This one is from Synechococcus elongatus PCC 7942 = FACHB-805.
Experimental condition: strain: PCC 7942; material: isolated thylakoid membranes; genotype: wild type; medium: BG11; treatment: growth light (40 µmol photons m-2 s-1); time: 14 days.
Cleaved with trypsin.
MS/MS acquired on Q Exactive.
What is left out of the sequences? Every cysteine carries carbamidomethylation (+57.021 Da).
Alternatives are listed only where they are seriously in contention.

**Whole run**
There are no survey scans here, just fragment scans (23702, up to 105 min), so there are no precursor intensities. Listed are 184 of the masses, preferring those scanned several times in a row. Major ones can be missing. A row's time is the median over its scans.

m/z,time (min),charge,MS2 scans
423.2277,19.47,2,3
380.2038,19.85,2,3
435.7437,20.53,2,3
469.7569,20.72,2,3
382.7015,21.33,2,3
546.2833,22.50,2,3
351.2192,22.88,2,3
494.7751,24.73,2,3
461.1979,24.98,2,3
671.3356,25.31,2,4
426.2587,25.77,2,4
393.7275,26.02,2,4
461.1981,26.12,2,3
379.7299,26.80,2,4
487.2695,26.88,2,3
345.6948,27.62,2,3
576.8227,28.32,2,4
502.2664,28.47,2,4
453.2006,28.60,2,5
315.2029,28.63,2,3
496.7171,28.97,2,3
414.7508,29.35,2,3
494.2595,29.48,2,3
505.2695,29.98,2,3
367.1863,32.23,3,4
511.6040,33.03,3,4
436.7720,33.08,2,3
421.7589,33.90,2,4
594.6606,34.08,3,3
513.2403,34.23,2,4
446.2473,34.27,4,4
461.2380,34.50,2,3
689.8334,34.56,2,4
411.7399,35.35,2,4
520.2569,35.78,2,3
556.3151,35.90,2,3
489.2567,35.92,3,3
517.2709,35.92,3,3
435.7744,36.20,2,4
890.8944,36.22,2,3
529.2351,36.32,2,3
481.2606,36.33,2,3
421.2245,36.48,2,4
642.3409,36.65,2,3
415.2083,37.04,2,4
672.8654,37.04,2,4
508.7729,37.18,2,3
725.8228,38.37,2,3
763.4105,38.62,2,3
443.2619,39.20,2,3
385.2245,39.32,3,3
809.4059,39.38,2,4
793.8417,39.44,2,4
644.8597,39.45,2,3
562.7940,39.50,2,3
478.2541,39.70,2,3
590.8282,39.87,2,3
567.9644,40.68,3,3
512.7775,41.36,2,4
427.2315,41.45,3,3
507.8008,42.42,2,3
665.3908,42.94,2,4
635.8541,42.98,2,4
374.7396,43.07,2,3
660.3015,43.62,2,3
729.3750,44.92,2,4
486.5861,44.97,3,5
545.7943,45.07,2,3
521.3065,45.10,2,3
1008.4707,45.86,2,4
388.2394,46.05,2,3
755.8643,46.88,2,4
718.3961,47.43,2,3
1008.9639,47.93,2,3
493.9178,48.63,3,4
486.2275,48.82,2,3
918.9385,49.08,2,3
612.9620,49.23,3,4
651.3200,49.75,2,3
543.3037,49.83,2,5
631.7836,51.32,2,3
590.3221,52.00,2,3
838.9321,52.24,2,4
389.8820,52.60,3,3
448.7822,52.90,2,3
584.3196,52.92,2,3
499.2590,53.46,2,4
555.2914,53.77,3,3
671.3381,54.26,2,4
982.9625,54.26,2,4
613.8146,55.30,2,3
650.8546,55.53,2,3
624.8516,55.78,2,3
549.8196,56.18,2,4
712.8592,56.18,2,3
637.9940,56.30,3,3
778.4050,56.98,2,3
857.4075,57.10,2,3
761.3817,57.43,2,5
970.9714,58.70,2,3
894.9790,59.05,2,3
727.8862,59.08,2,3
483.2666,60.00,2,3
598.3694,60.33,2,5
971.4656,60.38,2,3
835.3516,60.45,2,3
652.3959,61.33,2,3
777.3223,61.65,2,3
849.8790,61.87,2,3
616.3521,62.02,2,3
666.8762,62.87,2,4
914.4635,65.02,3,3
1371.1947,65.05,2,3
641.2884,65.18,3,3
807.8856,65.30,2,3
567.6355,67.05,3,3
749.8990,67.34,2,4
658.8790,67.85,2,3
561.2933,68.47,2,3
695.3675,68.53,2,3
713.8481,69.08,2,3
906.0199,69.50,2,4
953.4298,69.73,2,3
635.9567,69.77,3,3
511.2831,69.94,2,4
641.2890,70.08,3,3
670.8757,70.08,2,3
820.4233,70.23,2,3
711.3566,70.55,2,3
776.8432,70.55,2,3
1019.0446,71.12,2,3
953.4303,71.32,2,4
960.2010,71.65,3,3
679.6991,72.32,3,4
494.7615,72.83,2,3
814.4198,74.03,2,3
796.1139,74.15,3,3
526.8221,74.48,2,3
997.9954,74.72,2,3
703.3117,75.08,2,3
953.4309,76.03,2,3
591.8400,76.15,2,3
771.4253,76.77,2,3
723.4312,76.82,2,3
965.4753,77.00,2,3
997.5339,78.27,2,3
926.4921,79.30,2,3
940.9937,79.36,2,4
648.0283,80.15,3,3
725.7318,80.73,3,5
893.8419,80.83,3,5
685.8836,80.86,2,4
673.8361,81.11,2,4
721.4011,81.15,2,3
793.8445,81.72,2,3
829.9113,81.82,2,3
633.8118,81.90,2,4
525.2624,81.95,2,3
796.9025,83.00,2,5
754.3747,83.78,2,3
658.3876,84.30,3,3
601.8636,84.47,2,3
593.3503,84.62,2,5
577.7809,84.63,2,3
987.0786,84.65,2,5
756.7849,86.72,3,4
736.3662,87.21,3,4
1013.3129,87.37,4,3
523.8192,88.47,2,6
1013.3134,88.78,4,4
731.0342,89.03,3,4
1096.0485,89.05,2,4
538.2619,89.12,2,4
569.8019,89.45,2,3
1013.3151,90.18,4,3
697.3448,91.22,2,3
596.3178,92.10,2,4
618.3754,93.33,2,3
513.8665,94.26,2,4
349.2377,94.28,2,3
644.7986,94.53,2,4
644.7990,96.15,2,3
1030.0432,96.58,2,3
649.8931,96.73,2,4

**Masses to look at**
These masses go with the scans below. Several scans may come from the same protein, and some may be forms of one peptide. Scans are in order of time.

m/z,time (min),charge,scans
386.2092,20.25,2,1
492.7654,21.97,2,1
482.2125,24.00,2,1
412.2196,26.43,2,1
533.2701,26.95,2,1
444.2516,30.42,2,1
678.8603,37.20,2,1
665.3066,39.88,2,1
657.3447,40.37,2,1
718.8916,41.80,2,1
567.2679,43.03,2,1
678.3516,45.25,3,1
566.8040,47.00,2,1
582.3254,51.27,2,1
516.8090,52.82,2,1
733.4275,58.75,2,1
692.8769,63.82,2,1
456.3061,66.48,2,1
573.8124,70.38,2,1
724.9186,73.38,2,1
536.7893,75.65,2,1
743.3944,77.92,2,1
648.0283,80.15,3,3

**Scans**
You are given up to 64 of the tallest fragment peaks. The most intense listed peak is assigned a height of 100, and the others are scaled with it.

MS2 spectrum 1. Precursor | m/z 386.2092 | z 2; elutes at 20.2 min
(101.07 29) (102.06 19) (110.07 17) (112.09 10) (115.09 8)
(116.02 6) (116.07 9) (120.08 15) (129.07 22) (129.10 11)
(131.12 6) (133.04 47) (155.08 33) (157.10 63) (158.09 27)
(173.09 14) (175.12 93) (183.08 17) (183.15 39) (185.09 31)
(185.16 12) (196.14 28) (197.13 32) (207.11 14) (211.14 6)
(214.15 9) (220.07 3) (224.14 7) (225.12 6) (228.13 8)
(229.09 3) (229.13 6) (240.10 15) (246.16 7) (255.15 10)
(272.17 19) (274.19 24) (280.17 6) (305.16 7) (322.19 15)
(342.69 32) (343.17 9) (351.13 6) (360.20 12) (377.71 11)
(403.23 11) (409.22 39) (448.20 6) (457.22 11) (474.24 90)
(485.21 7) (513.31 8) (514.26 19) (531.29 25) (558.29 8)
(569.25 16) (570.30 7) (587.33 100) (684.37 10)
Peak assignments:
175.12 → y1
246.16 → y2
360.20 → y3
474.24 → y4
587.33 → y5
684.37 → y6
342.69 → y6(2+)
185.09 → b2
158.09 → y1-17
229.13 → y2-17
343.17 → y3-17
457.22 → y4-17
570.30 → y5-17
280.17 → b3-18
157.10 → a2
183.15 → int. PL-28
211.14 → int. PL
228.13 → int. LN
229.09 → int. NN
112.09 → immonium R-17
Likeliest peptide: SPLNNAR
Reliability: 99%
Source protein: Small ribosomal subunit protein uS5 (rpsE, Q31L23)

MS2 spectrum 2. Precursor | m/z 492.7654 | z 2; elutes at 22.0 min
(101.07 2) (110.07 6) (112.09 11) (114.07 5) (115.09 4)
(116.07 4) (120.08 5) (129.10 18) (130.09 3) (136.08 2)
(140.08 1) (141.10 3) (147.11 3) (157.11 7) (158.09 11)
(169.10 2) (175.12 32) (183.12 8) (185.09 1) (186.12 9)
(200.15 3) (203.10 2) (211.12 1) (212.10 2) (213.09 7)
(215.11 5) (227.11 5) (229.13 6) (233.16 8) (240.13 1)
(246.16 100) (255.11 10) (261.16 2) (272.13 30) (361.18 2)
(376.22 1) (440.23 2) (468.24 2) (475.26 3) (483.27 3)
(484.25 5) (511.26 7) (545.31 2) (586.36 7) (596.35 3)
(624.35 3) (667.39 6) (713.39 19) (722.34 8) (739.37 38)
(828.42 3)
Peak assignments:
175.12 → y1
246.16 → y2
361.18 → y3
545.31 → y5
713.39 → y7
828.42 → y8
272.13 → b2
440.23 → b4
511.26 → b5
624.35 → b6
739.37 → b7
157.11 → y1-18
158.09 → y1-17
229.13 → y2-17
255.11 → b2-17
212.10 → b4-17(2+)
722.34 → b7-17
483.27 → a5
596.35 → a6
484.25 → precursor-17(2+)
141.10 → int. PA-28
169.10 → int. PA
185.09 → int. DP-28
213.09 → int. DP
240.13 → int. PAA
468.24 → int. PAAID
112.09 → immonium R-17
Likeliest peptide: RDPAAIDAR
Reliability: 99%
Source protein: Glycine--tRNA ligase beta subunit (glyS, Q31SB9)

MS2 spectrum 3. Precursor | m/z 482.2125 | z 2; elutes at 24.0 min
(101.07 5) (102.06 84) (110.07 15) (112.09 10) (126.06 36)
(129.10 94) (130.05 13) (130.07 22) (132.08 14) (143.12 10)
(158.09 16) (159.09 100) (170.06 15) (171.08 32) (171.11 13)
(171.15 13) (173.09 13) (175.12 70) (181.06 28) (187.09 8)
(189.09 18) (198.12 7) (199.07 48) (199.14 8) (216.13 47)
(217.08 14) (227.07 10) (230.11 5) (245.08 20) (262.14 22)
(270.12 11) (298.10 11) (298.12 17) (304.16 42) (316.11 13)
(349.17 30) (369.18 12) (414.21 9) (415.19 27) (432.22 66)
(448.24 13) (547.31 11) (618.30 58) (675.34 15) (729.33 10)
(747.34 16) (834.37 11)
Peak assignments:
175.12 → y1
304.16 → y2
432.22 → y3
618.30 → y4
747.34 → y5
834.37 → y6
217.08 → b2
158.09 → y1-17
414.21 → y3-18
415.19 → y3-17
729.33 → y5-18
199.07 → b2-18
102.06 → a1
189.09 → a2
101.07 → immonium Q
112.09 → immonium R-17
159.09 → immonium W
Likeliest peptide: ESEWQER
Reliability: 99%
Source protein: Small ribosomal subunit protein uS5 (rpsE, Q31L23)

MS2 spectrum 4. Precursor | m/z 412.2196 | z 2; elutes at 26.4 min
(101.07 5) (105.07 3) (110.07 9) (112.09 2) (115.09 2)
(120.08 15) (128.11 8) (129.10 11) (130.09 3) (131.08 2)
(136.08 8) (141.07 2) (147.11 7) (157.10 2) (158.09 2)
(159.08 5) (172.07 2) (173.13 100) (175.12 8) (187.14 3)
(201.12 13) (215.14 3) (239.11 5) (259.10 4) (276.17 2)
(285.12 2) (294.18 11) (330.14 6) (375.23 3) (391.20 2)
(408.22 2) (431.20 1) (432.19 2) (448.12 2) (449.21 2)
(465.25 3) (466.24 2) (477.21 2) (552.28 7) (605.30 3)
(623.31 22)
Peak assignments:
147.11 → y1
294.18 → y2
408.22 → y3
465.25 → y4
552.28 → y5
623.31 → y6
201.12 → b2
129.10 → y1-18
130.09 → y1-17
276.17 → y2-18
391.20 → y3-17
605.30 → y6-18
173.13 → a2
131.08 → int. AS-28
141.07 → int. AS-18
159.08 → int. AS
172.07 → int. GN
259.10 → int. SGN
330.14 → int. ASGN
120.08 → immonium F
Likeliest peptide: SIASGNFK
Reliability: 99%
Source protein: histidine kinase (nblS, Q8RQ68)

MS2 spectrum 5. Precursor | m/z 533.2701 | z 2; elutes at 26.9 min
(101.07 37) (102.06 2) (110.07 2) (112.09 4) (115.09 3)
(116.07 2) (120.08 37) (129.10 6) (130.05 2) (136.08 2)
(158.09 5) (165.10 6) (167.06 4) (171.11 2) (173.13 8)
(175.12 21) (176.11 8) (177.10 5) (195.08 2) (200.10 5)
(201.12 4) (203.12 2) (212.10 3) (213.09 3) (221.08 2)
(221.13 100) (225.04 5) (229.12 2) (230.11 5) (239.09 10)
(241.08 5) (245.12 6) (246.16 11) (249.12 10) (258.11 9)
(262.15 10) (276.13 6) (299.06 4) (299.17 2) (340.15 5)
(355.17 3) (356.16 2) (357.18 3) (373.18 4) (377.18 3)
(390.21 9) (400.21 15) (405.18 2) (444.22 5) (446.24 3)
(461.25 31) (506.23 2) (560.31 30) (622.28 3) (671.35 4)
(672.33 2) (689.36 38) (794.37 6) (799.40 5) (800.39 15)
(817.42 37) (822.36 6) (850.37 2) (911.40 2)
Peak assignments:
175.12 → y1
262.15 → y2
390.21 → y3
461.25 → y4
560.31 → y5
689.36 → y6
817.42 → y7
249.12 → b2
377.18 → b3
506.23 → b4
158.09 → y1-17
245.12 → y2-17
373.18 → y3-17
444.22 → y4-17
671.35 → y6-18
672.33 → y6-17
799.40 → y7-18
800.39 → y7-17
400.21 → y7-18(2+)
221.13 → a2
171.11 → int. VA
200.10 → int. AQ
201.12 → int. EV-28
229.12 → int. EV
230.11 → int. QE-28
258.11 → int. QE
276.13 → int. FQ
299.17 → int. VAQ
357.18 → int. QEV
405.18 → int. FQE
101.07 → immonium Q
102.06 → immonium E
112.09 → immonium R-17
120.08 → immonium F
Likeliest peptide: TFQEVAQSR
Reliability: 99%
Source protein: Small ribosomal subunit protein uS5 (rpsE, Q31L23)

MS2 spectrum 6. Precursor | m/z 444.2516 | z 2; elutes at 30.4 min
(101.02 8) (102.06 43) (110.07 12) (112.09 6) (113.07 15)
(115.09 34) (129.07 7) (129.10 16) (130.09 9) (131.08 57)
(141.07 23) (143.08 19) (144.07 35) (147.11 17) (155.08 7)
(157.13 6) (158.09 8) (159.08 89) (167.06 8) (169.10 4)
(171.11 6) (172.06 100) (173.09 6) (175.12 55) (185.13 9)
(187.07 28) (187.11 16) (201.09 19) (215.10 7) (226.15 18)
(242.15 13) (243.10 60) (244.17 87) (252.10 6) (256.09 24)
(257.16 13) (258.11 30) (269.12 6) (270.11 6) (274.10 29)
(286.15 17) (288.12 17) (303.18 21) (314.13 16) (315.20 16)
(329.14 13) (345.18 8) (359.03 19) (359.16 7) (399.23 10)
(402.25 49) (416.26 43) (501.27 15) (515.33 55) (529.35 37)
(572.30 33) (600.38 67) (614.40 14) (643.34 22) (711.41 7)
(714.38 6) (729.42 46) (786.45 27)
Peak assignments:
175.12 → y1
402.25 → y4
515.33 → y5
614.40 → y6
729.42 → y7
159.08 → b2
274.10 → b3
158.09 → y1-17
257.16 → y2-17
711.41 → y7-18
141.07 → b2-18
256.09 → b3-18
131.08 → a2
242.15 → int. IGA
112.09 → immonium R-17
Likeliest peptide: ASDVIGAVR
Reliability: 99%
Source protein: Small ribosomal subunit protein uS5 (rpsE, Q31L23)

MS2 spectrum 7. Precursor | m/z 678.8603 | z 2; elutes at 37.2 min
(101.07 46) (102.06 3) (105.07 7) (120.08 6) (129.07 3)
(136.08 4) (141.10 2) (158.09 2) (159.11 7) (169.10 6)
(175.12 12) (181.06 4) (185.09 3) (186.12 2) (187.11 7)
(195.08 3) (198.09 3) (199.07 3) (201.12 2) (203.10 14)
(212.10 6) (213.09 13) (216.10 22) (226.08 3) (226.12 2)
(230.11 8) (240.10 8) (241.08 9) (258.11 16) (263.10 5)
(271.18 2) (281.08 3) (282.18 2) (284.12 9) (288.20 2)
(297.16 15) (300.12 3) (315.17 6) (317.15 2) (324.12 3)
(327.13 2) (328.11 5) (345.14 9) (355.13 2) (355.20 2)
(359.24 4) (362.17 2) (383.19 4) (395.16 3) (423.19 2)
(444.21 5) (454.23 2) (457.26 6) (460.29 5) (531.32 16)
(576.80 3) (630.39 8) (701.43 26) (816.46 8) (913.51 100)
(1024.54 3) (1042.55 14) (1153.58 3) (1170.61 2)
Peak assignments:
175.12 → y1
288.20 → y2
359.24 → y3
460.29 → y4
531.32 → y5
630.39 → y6
701.43 → y7
816.46 → y8
913.51 → y9
457.26 → y9(2+)
1042.55 → y10
1170.61 → y11
187.11 → b2
315.17 → b3
444.21 → b4
158.09 → y1-17
271.18 → y2-17
1024.54 → y10-18
1153.58 → y11-17
576.80 → y11-18(2+)
169.10 → b2-18
297.16 → b3-18
159.11 → a2
185.09 → int. PD-28
198.09 → int. SQ-18
213.09 → int. PD
216.10 → int. SQ
230.11 → int. QE-28
240.10 → int. QE-18
258.11 → int. QE
284.12 → int. PDA
327.13 → int. SQE-18
345.14 → int. SQE
383.19 → int. PDAV
454.23 → int. PDAVA
101.07 → immonium Q
102.06 → immonium E
Likeliest peptide: VSQEPDAVATAIR
Reliability: 99%
Source protein: Glycine--tRNA ligase beta subunit (glyS, Q31SB9)

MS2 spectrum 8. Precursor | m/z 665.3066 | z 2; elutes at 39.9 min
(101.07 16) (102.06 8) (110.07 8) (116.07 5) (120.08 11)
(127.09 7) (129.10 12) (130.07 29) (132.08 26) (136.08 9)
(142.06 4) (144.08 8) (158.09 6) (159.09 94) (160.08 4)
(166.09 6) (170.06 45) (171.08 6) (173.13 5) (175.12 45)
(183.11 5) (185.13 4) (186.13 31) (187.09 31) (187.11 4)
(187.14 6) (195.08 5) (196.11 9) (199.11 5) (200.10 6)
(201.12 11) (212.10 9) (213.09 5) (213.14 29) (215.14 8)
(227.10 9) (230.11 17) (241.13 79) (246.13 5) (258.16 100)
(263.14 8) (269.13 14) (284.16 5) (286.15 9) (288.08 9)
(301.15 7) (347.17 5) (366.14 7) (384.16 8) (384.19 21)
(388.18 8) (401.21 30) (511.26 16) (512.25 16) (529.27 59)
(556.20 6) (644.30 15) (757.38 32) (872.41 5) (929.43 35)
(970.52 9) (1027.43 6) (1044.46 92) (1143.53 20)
Peak assignments:
175.12 → y1
401.21 → y3
529.27 → y4
644.30 → y5
757.38 → y6
872.41 → y7
929.43 → y8
1044.46 → y9
1143.53 → y10
286.15 → b2
158.09 → y1-17
384.19 → y3-17
511.26 → y4-18
512.25 → y4-17
1027.43 → y9-17
258.16 → a2
199.11 → int. PE-28
227.10 → int. PE
288.08 → int. DGD
101.07 → immonium Q
102.06 → immonium E
159.09 → immonium W
Likeliest peptide: WVDGDLDQPER
Reliability: 99%
Source protein: Co-chaperone DjlA N-terminal domain-containing protein (Synpcc7942_1565, Q31MX4)

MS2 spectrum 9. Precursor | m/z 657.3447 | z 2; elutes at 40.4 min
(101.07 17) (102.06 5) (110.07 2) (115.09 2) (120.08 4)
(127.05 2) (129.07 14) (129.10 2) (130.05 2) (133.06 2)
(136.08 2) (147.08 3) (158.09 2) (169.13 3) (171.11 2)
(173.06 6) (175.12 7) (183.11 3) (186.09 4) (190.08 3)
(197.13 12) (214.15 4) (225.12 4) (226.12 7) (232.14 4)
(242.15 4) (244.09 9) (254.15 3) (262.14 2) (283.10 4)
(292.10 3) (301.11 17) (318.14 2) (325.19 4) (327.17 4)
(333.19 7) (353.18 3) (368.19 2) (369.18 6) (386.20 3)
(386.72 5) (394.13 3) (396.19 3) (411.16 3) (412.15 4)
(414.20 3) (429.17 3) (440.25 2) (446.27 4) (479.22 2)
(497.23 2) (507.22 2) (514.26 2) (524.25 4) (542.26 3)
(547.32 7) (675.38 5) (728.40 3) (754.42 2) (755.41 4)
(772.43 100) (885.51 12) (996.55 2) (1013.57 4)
Peak assignments:
175.12 → y1
232.14 → y2
333.19 → y3
446.27 → y4
547.32 → y5
675.38 → y6
772.43 → y7
386.72 → y7(2+)
885.51 → y8
1013.57 → y9
129.07 → b2
186.09 → b3
301.11 → b4
429.17 → b5
542.26 → b6
754.42 → y7-18
755.41 → y7-17
996.55 → y9-17
283.10 → b4-18
411.16 → b5-18
412.15 → b5-17
524.25 → b6-18
101.07 → a2
158.09 → a3
514.26 → a6
173.06 → int. GD
214.15 → int. QL-28
226.12 → int. PQ
242.15 → int. QL
244.09 → int. DQ
327.17 → int. PQT
414.20 → int. GDQL
440.25 → int. LPQT
Likeliest peptide: GAGDQLPQTLTGR
Reliability: 99%
Source protein: Glycine--tRNA ligase beta subunit (glyS, Q31SB9)

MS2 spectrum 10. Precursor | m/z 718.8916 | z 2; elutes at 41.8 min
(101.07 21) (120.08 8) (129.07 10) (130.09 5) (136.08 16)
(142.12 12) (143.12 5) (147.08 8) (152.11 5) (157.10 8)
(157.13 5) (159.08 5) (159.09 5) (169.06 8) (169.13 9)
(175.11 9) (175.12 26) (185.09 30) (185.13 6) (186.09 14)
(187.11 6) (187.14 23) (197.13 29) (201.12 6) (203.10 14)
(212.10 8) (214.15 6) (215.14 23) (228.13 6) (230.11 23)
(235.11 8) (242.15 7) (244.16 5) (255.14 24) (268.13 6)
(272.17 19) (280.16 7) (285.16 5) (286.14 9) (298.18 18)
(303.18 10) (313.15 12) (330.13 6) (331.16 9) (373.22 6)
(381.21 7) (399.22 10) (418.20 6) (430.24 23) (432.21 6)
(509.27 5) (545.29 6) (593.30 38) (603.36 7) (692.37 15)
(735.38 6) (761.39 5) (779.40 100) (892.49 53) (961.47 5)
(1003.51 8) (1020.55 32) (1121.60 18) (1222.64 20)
Peak assignments:
175.12 → y1
272.17 → y2
373.22 → y3
430.24 → y4
593.30 → y5
692.37 → y6
779.40 → y7
892.49 → y8
1020.55 → y9
1121.60 → y10
1222.64 → y11
215.14 → b2
545.29 → b5
255.14 → y2-17
761.39 → y7-18
1003.51 → y9-17
197.13 → b2-18
298.18 → b3-18
399.22 → b4-18
187.14 → a2
159.08 → int. GT
175.11 → int. TT-28
185.09 → int. TT-18
187.11 → int. SV
201.12 → int. IS
203.10 → int. TT
212.10 → int. TQ-18
214.15 → int. QI-28
230.11 → int. TQ
242.15 → int. QI
313.15 → int. TTQ-18
331.16 → int. TTQ
432.21 → int. TTTQ
101.07 → immonium Q
136.08 → immonium Y
Likeliest peptide: LTTTQISVYGTPR
Reliability: 99%
Source protein: Glycine--tRNA ligase beta subunit (glyS, Q31SB9)

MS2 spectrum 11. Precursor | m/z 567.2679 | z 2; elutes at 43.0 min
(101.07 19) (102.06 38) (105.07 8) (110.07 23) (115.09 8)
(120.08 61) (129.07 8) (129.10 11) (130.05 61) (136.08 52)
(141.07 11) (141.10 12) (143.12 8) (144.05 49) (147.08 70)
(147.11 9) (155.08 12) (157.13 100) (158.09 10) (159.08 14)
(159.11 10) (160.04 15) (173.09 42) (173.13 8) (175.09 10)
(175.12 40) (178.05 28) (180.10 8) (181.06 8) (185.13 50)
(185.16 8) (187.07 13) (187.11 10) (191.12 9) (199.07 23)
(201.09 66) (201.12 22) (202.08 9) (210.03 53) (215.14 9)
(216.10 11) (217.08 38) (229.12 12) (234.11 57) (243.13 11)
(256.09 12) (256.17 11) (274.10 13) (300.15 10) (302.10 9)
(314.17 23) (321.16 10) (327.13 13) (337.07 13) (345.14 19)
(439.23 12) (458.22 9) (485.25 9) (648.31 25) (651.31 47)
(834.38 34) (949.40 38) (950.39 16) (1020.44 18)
Peak assignments:
175.12 → y1
485.25 → y3
648.31 → y4
834.38 → y6
949.40 → y7
1020.44 → y8
185.13 → b2
300.15 → b3
158.09 → y1-17
321.16 → y2-17
157.13 → a2
302.10 → int. DGE
102.06 → immonium E
120.08 → immonium F
136.08 → immonium Y
Likeliest peptide: LADGEYFYR
Reliability: 99%
Source protein: Glycine--tRNA ligase beta subunit (glyS, Q31SB9)

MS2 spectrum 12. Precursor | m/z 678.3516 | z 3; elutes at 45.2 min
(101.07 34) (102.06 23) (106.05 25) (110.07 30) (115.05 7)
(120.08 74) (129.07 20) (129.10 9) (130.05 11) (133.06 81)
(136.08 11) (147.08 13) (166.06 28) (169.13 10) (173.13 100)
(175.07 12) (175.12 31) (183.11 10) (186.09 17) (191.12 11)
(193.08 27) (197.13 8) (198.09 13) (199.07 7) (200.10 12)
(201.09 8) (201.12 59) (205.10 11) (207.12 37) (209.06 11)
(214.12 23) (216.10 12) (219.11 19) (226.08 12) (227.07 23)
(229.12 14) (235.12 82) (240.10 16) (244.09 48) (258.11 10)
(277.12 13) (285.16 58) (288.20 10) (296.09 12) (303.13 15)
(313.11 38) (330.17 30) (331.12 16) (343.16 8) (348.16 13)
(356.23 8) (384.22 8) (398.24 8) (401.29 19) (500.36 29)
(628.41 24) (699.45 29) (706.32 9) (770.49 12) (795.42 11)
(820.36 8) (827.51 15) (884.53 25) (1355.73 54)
Peak assignments:
175.12 → y1
288.20 → y2
401.29 → y3
500.36 → y4
628.41 → y5
699.45 → y6
770.49 → y7
827.51 → y8
884.53 → y9
1355.73 → y14
795.42 → y16(2+)
244.09 → b2
331.12 → b3
226.08 → b2-18
227.07 → b2-17
313.11 → b3-18
216.10 → a2
303.13 → a3
186.09 → int. GGA
200.10 → int. GAA
343.16 → int. PSTG
101.07 → immonium Q
102.06 → immonium E
110.07 → immonium H
Likeliest peptide: DQSIPHPSTGEGGAAQVLIR
Reliability: 99%
Source protein: Small ribosomal subunit protein uS5 (rpsE, Q31L23)

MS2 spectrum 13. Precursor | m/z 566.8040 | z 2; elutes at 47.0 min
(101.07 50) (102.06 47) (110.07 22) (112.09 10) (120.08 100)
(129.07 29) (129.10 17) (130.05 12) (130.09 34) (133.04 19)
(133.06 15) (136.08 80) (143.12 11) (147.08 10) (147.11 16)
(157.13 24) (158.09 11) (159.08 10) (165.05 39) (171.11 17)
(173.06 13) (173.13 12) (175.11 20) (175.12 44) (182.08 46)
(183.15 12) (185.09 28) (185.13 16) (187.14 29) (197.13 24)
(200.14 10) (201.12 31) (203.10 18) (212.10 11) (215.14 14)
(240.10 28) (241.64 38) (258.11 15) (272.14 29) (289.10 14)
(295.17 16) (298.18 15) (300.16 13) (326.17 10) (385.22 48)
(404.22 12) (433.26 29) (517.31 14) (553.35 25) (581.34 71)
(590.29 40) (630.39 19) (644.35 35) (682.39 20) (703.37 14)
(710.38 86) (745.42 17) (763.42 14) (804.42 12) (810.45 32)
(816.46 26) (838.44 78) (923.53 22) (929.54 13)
Peak assignments:
182.08 → y1
295.17 → y2
272.14 → b2
385.22 → b3
241.64 → b4(2+)
581.34 → b5
710.38 → b6
838.44 → b7
553.35 → a5
682.39 → a6
810.45 → a7
326.17 → int. DIP
101.07 → immonium Q
102.06 → immonium E
112.09 → immonium R-17
136.08 → immonium Y
Likeliest peptide: RDIPVEQLY
Reliability: 99%
Source protein: Small ribosomal subunit protein uS5 (rpsE, Q31L23)

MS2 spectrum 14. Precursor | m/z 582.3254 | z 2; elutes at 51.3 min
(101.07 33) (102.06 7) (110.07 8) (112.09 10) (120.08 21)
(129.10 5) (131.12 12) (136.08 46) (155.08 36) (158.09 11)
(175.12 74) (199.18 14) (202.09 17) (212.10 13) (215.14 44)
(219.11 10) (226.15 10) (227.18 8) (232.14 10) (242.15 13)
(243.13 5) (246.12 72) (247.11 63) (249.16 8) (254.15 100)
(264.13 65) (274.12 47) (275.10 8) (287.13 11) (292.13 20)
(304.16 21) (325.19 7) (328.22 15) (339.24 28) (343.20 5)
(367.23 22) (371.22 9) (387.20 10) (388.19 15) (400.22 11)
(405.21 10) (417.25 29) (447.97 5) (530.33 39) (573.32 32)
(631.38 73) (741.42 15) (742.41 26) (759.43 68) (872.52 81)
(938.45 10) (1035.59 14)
Peak assignments:
175.12 → y1
304.16 → y2
417.25 → y3
530.33 → y4
631.38 → y5
759.43 → y6
872.52 → y7
1035.59 → y8
292.13 → b2
405.21 → b3
158.09 → y1-17
287.13 → y2-17
400.22 → y3-17
741.42 → y6-18
742.41 → y6-17
371.22 → y6-18(2+)
274.12 → b2-18
275.10 → b2-17
387.20 → b3-18
388.19 → b3-17
101.07 → a1
264.13 → a2
573.32 → precursor-18(2+)
199.18 → int. LL-28
215.14 → int. TL
227.18 → int. LL
242.15 → int. LQ
243.13 → int. LE
325.19 → int. LQT-18
328.22 → int. TLL
343.20 → int. LQT
102.06 → immonium E
112.09 → immonium R-17
136.08 → immonium Y
Likeliest peptide: QYLQTLLER
Reliability: 99%
Source protein: Co-chaperone DjlA N-terminal domain-containing protein (Synpcc7942_1565, Q31MX4)

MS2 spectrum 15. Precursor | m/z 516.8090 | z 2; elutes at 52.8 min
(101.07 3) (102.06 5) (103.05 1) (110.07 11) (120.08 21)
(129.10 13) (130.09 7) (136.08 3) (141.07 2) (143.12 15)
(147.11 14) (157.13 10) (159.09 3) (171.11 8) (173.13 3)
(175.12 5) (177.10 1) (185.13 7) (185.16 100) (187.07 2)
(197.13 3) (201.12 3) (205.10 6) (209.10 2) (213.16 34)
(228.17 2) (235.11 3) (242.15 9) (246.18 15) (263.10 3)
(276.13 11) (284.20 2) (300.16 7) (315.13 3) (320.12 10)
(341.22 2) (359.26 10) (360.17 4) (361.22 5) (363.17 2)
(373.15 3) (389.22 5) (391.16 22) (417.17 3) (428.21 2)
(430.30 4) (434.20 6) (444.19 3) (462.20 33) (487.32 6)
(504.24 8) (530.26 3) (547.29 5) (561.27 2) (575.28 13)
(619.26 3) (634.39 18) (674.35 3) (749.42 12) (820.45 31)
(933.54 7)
Peak assignments:
147.11 → y1
246.18 → y2
359.26 → y3
430.30 → y4
487.32 → y5
634.39 → y6
749.42 → y7
820.45 → y8
933.54 → y9
213.16 → b2
284.20 → b3
674.35 → b7
129.10 → y1-18
130.09 → y1-17
228.17 → y2-18
185.16 → a2
157.13 → int. LA-28
177.10 → int. FG-28
185.13 → int. LA
187.07 → int. AD
205.10 → int. FG
235.11 → int. DF-28
242.15 → int. GAI
263.10 → int. DF
276.13 → int. FGA
300.16 → int. LAD
320.12 → int. DFG
341.22 → int. GAIV
389.22 → int. FGAI
391.16 → int. ADFG
120.08 → immonium F
Likeliest peptide: VLADFGAIVK
Reliability: 99%
Source protein: Glycine--tRNA ligase beta subunit (glyS, Q31SB9)

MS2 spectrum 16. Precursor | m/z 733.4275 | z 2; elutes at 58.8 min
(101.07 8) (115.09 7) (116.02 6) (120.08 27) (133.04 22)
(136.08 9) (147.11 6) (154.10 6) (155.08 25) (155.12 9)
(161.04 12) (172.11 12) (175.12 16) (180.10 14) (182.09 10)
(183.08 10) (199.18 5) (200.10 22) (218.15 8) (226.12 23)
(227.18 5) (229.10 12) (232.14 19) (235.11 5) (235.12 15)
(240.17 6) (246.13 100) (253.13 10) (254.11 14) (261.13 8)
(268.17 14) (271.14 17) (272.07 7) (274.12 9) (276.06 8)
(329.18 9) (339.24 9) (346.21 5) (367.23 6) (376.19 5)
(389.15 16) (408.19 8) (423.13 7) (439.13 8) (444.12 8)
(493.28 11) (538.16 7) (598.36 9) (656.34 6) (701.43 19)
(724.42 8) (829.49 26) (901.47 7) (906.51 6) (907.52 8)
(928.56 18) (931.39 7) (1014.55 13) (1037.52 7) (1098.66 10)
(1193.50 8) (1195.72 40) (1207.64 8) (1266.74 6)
Peak assignments:
175.12 → y1
701.43 → y7
829.49 → y8
928.56 → y9
1098.66 → y11
1195.72 → y12
598.36 → y12(2+)
1266.74 → y13
200.10 → b2
271.14 → b3
182.09 → b2-18
183.08 → b2-17
253.13 → b3-18
254.11 → b3-17
408.19 → b5-17
101.07 → a1
172.11 → a2
724.42 → precursor-18(2+)
226.12 → int. APG
268.17 → int. PGL
367.23 → int. PGLV
Likeliest peptide: QAAPGLVQGLSGLVR
Reliability: 99%
Source protein: Co-chaperone DjlA N-terminal domain-containing protein (Synpcc7942_1565, Q31MX4)
Further peaks fit a co-eluting peptide: CIDFCDYFQAK, charge 2, m/z 733.81; its peaks: y1 147.11, y2 218.15, b2 274.12, y3 346.21, b3 389.15, y4 493.28, y5 656.34, y7 931.39, y9 1193.50

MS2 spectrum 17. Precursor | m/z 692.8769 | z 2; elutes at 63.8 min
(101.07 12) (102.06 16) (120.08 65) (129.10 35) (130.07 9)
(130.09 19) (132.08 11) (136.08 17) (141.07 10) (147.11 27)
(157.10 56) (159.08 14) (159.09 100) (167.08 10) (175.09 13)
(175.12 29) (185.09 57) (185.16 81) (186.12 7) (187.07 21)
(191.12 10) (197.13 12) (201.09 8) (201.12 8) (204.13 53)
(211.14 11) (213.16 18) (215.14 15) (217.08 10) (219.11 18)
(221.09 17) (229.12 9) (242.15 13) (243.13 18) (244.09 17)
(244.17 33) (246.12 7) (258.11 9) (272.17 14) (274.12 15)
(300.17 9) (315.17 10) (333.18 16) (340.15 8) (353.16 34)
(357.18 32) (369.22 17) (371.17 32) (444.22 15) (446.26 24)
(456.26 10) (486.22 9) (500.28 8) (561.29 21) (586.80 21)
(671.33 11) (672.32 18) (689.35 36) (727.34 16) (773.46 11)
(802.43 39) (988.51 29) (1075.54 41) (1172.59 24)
Peak assignments:
147.11 → y1
204.13 → y2
333.18 → y3
446.26 → y4
561.29 → y5
689.35 → y6
802.43 → y7
988.51 → y8
1075.54 → y9
1172.59 → y10
586.80 → y10(2+)
213.16 → b2
129.10 → y1-18
130.09 → y1-17
186.12 → y2-18
315.17 → y3-18
671.33 → y6-18
672.32 → y6-17
185.16 → a2
157.10 → int. PS-28
159.08 → int. EG-28
167.08 → int. PS-18
185.09 → int. PS
187.07 → int. EG
197.13 → int. VP
201.12 → int. DL-28
215.14 → int. LE-28
229.12 → int. DL
242.15 → int. IQ
243.13 → int. LE
244.09 → int. QD
246.12 → int. SW-28
272.17 → int. WI-28
274.12 → int. SW
300.17 → int. WI
353.16 → int. PSW-18
357.18 → int. IQD
371.17 → int. PSW
486.22 → int. QDLE
727.34 → int. PSWIQD
101.07 → immonium Q
102.06 → immonium E
159.09 → immonium W
Likeliest peptide: LVPSWIQDLEGK
Reliability: 99%
Source protein: Glycine--tRNA ligase beta subunit (glyS, Q31SB9)

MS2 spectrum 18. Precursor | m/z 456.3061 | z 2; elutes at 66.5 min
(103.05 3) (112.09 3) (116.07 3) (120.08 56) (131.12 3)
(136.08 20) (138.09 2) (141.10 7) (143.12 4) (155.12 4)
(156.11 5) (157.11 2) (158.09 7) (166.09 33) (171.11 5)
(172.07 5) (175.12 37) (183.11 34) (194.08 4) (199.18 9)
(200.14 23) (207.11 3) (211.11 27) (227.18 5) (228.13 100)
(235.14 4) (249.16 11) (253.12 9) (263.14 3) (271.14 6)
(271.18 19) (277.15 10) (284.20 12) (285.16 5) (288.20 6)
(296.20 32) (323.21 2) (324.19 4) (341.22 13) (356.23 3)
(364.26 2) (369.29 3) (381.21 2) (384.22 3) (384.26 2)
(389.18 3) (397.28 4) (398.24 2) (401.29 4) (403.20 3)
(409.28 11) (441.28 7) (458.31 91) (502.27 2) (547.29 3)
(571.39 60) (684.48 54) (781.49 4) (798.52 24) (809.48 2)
Peak assignments:
175.12 → y1
288.20 → y2
401.29 → y3
458.31 → y4
571.39 → y5
684.48 → y6
798.52 → y7
228.13 → b2
341.22 → b3
157.11 → y1-18
158.09 → y1-17
271.18 → y2-17
384.26 → y3-17
441.28 → y4-17
781.49 → y7-17
211.11 → b2-17
323.21 → b3-18
324.19 → b3-17
200.14 → a2
143.12 → int. LG-28
171.11 → int. LG
199.18 → int. LL-28
227.18 → int. LL
284.20 → int. LLG
397.28 → int. LLGL
398.24 → int. NLLG
112.09 → immonium R-17
Likeliest peptide: LNLLGLLR
Reliability: 99%
Source protein: Glycine--tRNA ligase beta subunit (glyS, Q31SB9)

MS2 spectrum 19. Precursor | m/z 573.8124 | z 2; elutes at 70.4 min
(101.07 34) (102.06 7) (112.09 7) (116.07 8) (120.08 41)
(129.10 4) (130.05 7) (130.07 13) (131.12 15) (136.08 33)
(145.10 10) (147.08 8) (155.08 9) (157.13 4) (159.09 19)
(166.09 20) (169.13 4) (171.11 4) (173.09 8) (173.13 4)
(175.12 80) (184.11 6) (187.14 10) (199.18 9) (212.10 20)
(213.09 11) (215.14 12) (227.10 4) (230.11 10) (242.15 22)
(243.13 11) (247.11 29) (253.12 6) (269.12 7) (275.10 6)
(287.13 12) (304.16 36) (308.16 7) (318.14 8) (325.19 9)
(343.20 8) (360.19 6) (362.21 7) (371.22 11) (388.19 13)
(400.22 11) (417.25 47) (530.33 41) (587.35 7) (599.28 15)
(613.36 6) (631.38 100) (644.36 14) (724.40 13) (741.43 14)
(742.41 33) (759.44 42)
Against scan 14, the neutral mass is about 17.03 Da lighter. Shared peaks include scan 14's y1, y2, y3, y4, y5 and y6. Shifted by that mass: scan 14's b2 to 275.10, b3 to 388.19.
Peak assignments:
175.12 → y1
304.16 → y2
417.25 → y3
530.33 → y4
631.38 → y5
759.44 → y6
275.10 → b2
388.19 → b3
287.13 → y2-17
400.22 → y3-17
613.36 → y5-18
741.43 → y6-18
742.41 → y6-17
371.22 → y6-18(2+)
599.28 → b5-18
247.11 → a2
360.19 → a3
187.14 → int. TL-28
212.10 → int. QT-18
215.14 → int. TL
230.11 → int. QT
242.15 → int. LQ
243.13 → int. LE
325.19 → int. LQT-18
343.20 → int. LQT
101.07 → immonium Q
102.06 → immonium E
112.09 → immonium R-17
136.08 → immonium Y
Likeliest peptide: (-17.03)-QYLQTLLER
Reliability: 99%
Source protein: Co-chaperone DjlA N-terminal domain-containing protein (Synpcc7942_1565, Q31MX4)

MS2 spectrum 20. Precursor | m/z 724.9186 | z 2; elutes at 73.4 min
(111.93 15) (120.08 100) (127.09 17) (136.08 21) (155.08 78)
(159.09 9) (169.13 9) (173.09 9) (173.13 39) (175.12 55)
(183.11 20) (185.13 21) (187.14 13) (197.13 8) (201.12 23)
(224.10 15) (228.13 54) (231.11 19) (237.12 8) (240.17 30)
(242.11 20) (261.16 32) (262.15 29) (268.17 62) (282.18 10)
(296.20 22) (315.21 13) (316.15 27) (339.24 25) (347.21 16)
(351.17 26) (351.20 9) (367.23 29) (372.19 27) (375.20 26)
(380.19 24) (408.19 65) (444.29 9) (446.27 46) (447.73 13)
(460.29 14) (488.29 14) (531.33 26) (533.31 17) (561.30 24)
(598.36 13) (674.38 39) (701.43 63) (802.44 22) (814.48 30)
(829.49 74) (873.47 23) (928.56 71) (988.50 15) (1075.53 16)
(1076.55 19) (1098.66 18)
Compared with scan 16, the neutral mass is about 17.02 Da lighter. The peaks in common include scan 16's y1, y7, y8, y9, y11 and y12(2+).
Peak assignments:
175.12 → y1
444.29 → y4
531.33 → y5
701.43 → y7
829.49 → y8
928.56 → y9
1098.66 → y11
598.36 → y12(2+)
351.17 → b4
408.19 → b5
155.08 → a2
380.19 → a5
268.17 → int. PGL
367.23 → int. PGLV
Likeliest peptide: (-17.03)-QAAPGLVQGLSGLVR
Reliability: 99%
Source protein: Co-chaperone DjlA N-terminal domain-containing protein (Synpcc7942_1565, Q31MX4)

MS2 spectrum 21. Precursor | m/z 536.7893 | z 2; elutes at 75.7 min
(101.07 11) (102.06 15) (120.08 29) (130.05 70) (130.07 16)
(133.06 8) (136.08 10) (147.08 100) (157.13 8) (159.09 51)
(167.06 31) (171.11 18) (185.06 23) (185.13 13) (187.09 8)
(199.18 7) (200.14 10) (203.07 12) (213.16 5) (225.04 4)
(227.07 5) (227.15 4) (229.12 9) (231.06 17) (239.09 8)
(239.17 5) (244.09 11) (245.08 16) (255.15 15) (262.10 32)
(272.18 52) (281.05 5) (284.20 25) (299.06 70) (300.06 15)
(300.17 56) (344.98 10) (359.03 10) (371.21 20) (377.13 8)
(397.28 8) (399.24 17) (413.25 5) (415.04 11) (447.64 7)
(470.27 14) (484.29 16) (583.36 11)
Peak assignments:
147.08 → y1
262.10 → y2
377.13 → y3
300.17 → b2
399.24 → b3
470.27 → b4
583.36 → b5
130.05 → y1-17
244.09 → y2-18
245.08 → y2-17
272.18 → a2
157.13 → int. AL-28
171.11 → int. VA
185.13 → int. AL
203.07 → int. DD-28
213.16 → int. LV
229.12 → int. ID
231.06 → int. DD
284.20 → int. LVA
397.28 → int. LVAL
101.07 → immonium Q
159.09 → immonium W
Likeliest peptide: WLVALIDDQ
Reliability: 99%
Source protein: Glycine--tRNA ligase beta subunit (glyS, Q31SB9)

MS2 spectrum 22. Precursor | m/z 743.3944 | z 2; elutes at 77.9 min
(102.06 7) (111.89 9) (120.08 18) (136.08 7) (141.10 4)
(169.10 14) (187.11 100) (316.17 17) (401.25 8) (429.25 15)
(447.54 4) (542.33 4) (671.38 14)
Peak assignments:
187.11 → y2
169.10 → b2
316.17 → b3
429.25 → b4
542.33 → b5
671.38 → b6
141.10 → a2
401.25 → a4
102.06 → immonium E
120.08 → immonium F
Likeliest peptide: PAFLLEVGTEELPA
Reliability: 90%
Source protein: Glycine--tRNA ligase beta subunit (glyS, Q31SB9)

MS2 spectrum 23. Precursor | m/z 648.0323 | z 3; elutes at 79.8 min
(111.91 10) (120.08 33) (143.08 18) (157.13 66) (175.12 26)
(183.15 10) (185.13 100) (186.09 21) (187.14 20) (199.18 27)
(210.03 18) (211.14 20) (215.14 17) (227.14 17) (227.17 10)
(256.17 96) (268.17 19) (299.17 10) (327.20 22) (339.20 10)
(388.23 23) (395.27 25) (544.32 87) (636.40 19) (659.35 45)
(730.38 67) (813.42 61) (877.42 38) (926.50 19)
Peak assignments:
175.12 → y1
388.23 → y3
544.32 → y5
659.35 → y6
730.38 → y7
877.42 → y8
185.13 → b2
256.17 → b3
813.42 → y8-64
926.50 → y9-64
636.40 → b7-18
157.13 → a2
143.08 → int. AA
186.09 → int. AN
187.14 → int. TI-28
199.18 → int. LL-28
215.14 → int. TI
227.17 → int. LL
299.17 → int. IAN
327.20 → int. AALA
Likeliest peptide: LAALATIANLLM(+15.99)ADGVVNR
Reliability: 90%
Source protein: Co-chaperone DjlA N-terminal domain-containing protein (Synpcc7942_1565, Q31MX4)

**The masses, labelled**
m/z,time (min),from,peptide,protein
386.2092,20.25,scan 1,SPLNNAR,rpsE
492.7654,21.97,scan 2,RDPAAIDAR,glyS
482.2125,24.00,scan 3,ESEWQER,rpsE
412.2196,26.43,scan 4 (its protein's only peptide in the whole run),SIASGNFK,nblS (rests on one peptide)
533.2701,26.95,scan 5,TFQEVAQSR,rpsE
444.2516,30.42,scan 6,ASDVIGAVR,rpsE
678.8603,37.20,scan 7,VSQEPDAVATAIR,glyS
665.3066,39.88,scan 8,WVDGDLDQPER,Co-chaperone DjlA N-terminal domain-containing protein (Q31MX4)
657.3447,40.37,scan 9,GAGDQLPQTLTGR,glyS
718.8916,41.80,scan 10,LTTTQISVYGTPR,glyS
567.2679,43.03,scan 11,LADGEYFYR,glyS
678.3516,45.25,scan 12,DQSIPHPSTGEGGAAQVLIR,rpsE
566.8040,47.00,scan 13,RDIPVEQLY,rpsE
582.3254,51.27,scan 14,QYLQTLLER,Co-chaperone DjlA N-terminal domain-containing protein (Q31MX4)
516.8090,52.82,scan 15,VLADFGAIVK,glyS
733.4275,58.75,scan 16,QAAPGLVQGLSGLVR,Co-chaperone DjlA N-terminal domain-containing protein (Q31MX4)
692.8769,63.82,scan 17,LVPSWIQDLEGK,glyS
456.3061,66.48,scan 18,LNLLGLLR,glyS
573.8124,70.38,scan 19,(-17.03)-QYLQTLLER,Co-chaperone DjlA N-terminal domain-containing protein (Q31MX4)
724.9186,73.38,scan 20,(-17.03)-QAAPGLVQGLSGLVR,Co-chaperone DjlA N-terminal domain-containing protein (Q31MX4)
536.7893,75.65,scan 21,WLVALIDDQ,glyS
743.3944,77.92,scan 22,PAFLLEVGTEELPA,glyS
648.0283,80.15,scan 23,LAALATIANLLM(+15.99)ADGVVNR,Co-chaperone DjlA N-terminal domain-containing protein (Q31MX4)

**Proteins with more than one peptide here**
- Scans 1, 3, 5, 6, 12 and 13: 6 peptides of Small ribosomal subunit protein uS5 (rpsE, Q31L23). These scans cover residues 22-28, 67-75, 93-112, 147-153 and 164-180 of its 180 residues.
- Scans 2, 7, 9, 10, 11, 15, 17, 18, 21 and 22: 10 peptides of Glycine--tRNA ligase beta subunit (glyS, Q31SB9). These scans cover residues 2-15, 38-50, 131-142, 160-168, 297-305, 338-346, 433-445, 452-464, 705-712 and 717-726 of its 728 residues.
- Scans 8, 14, 16, 19, 20 and 23: 4 peptides of Co-chaperone DjlA N-terminal domain-containing protein (Synpcc7942_1565, Q31MX4). These scans cover residues 18-37, 76-94 and 121-135 of its 146 residues.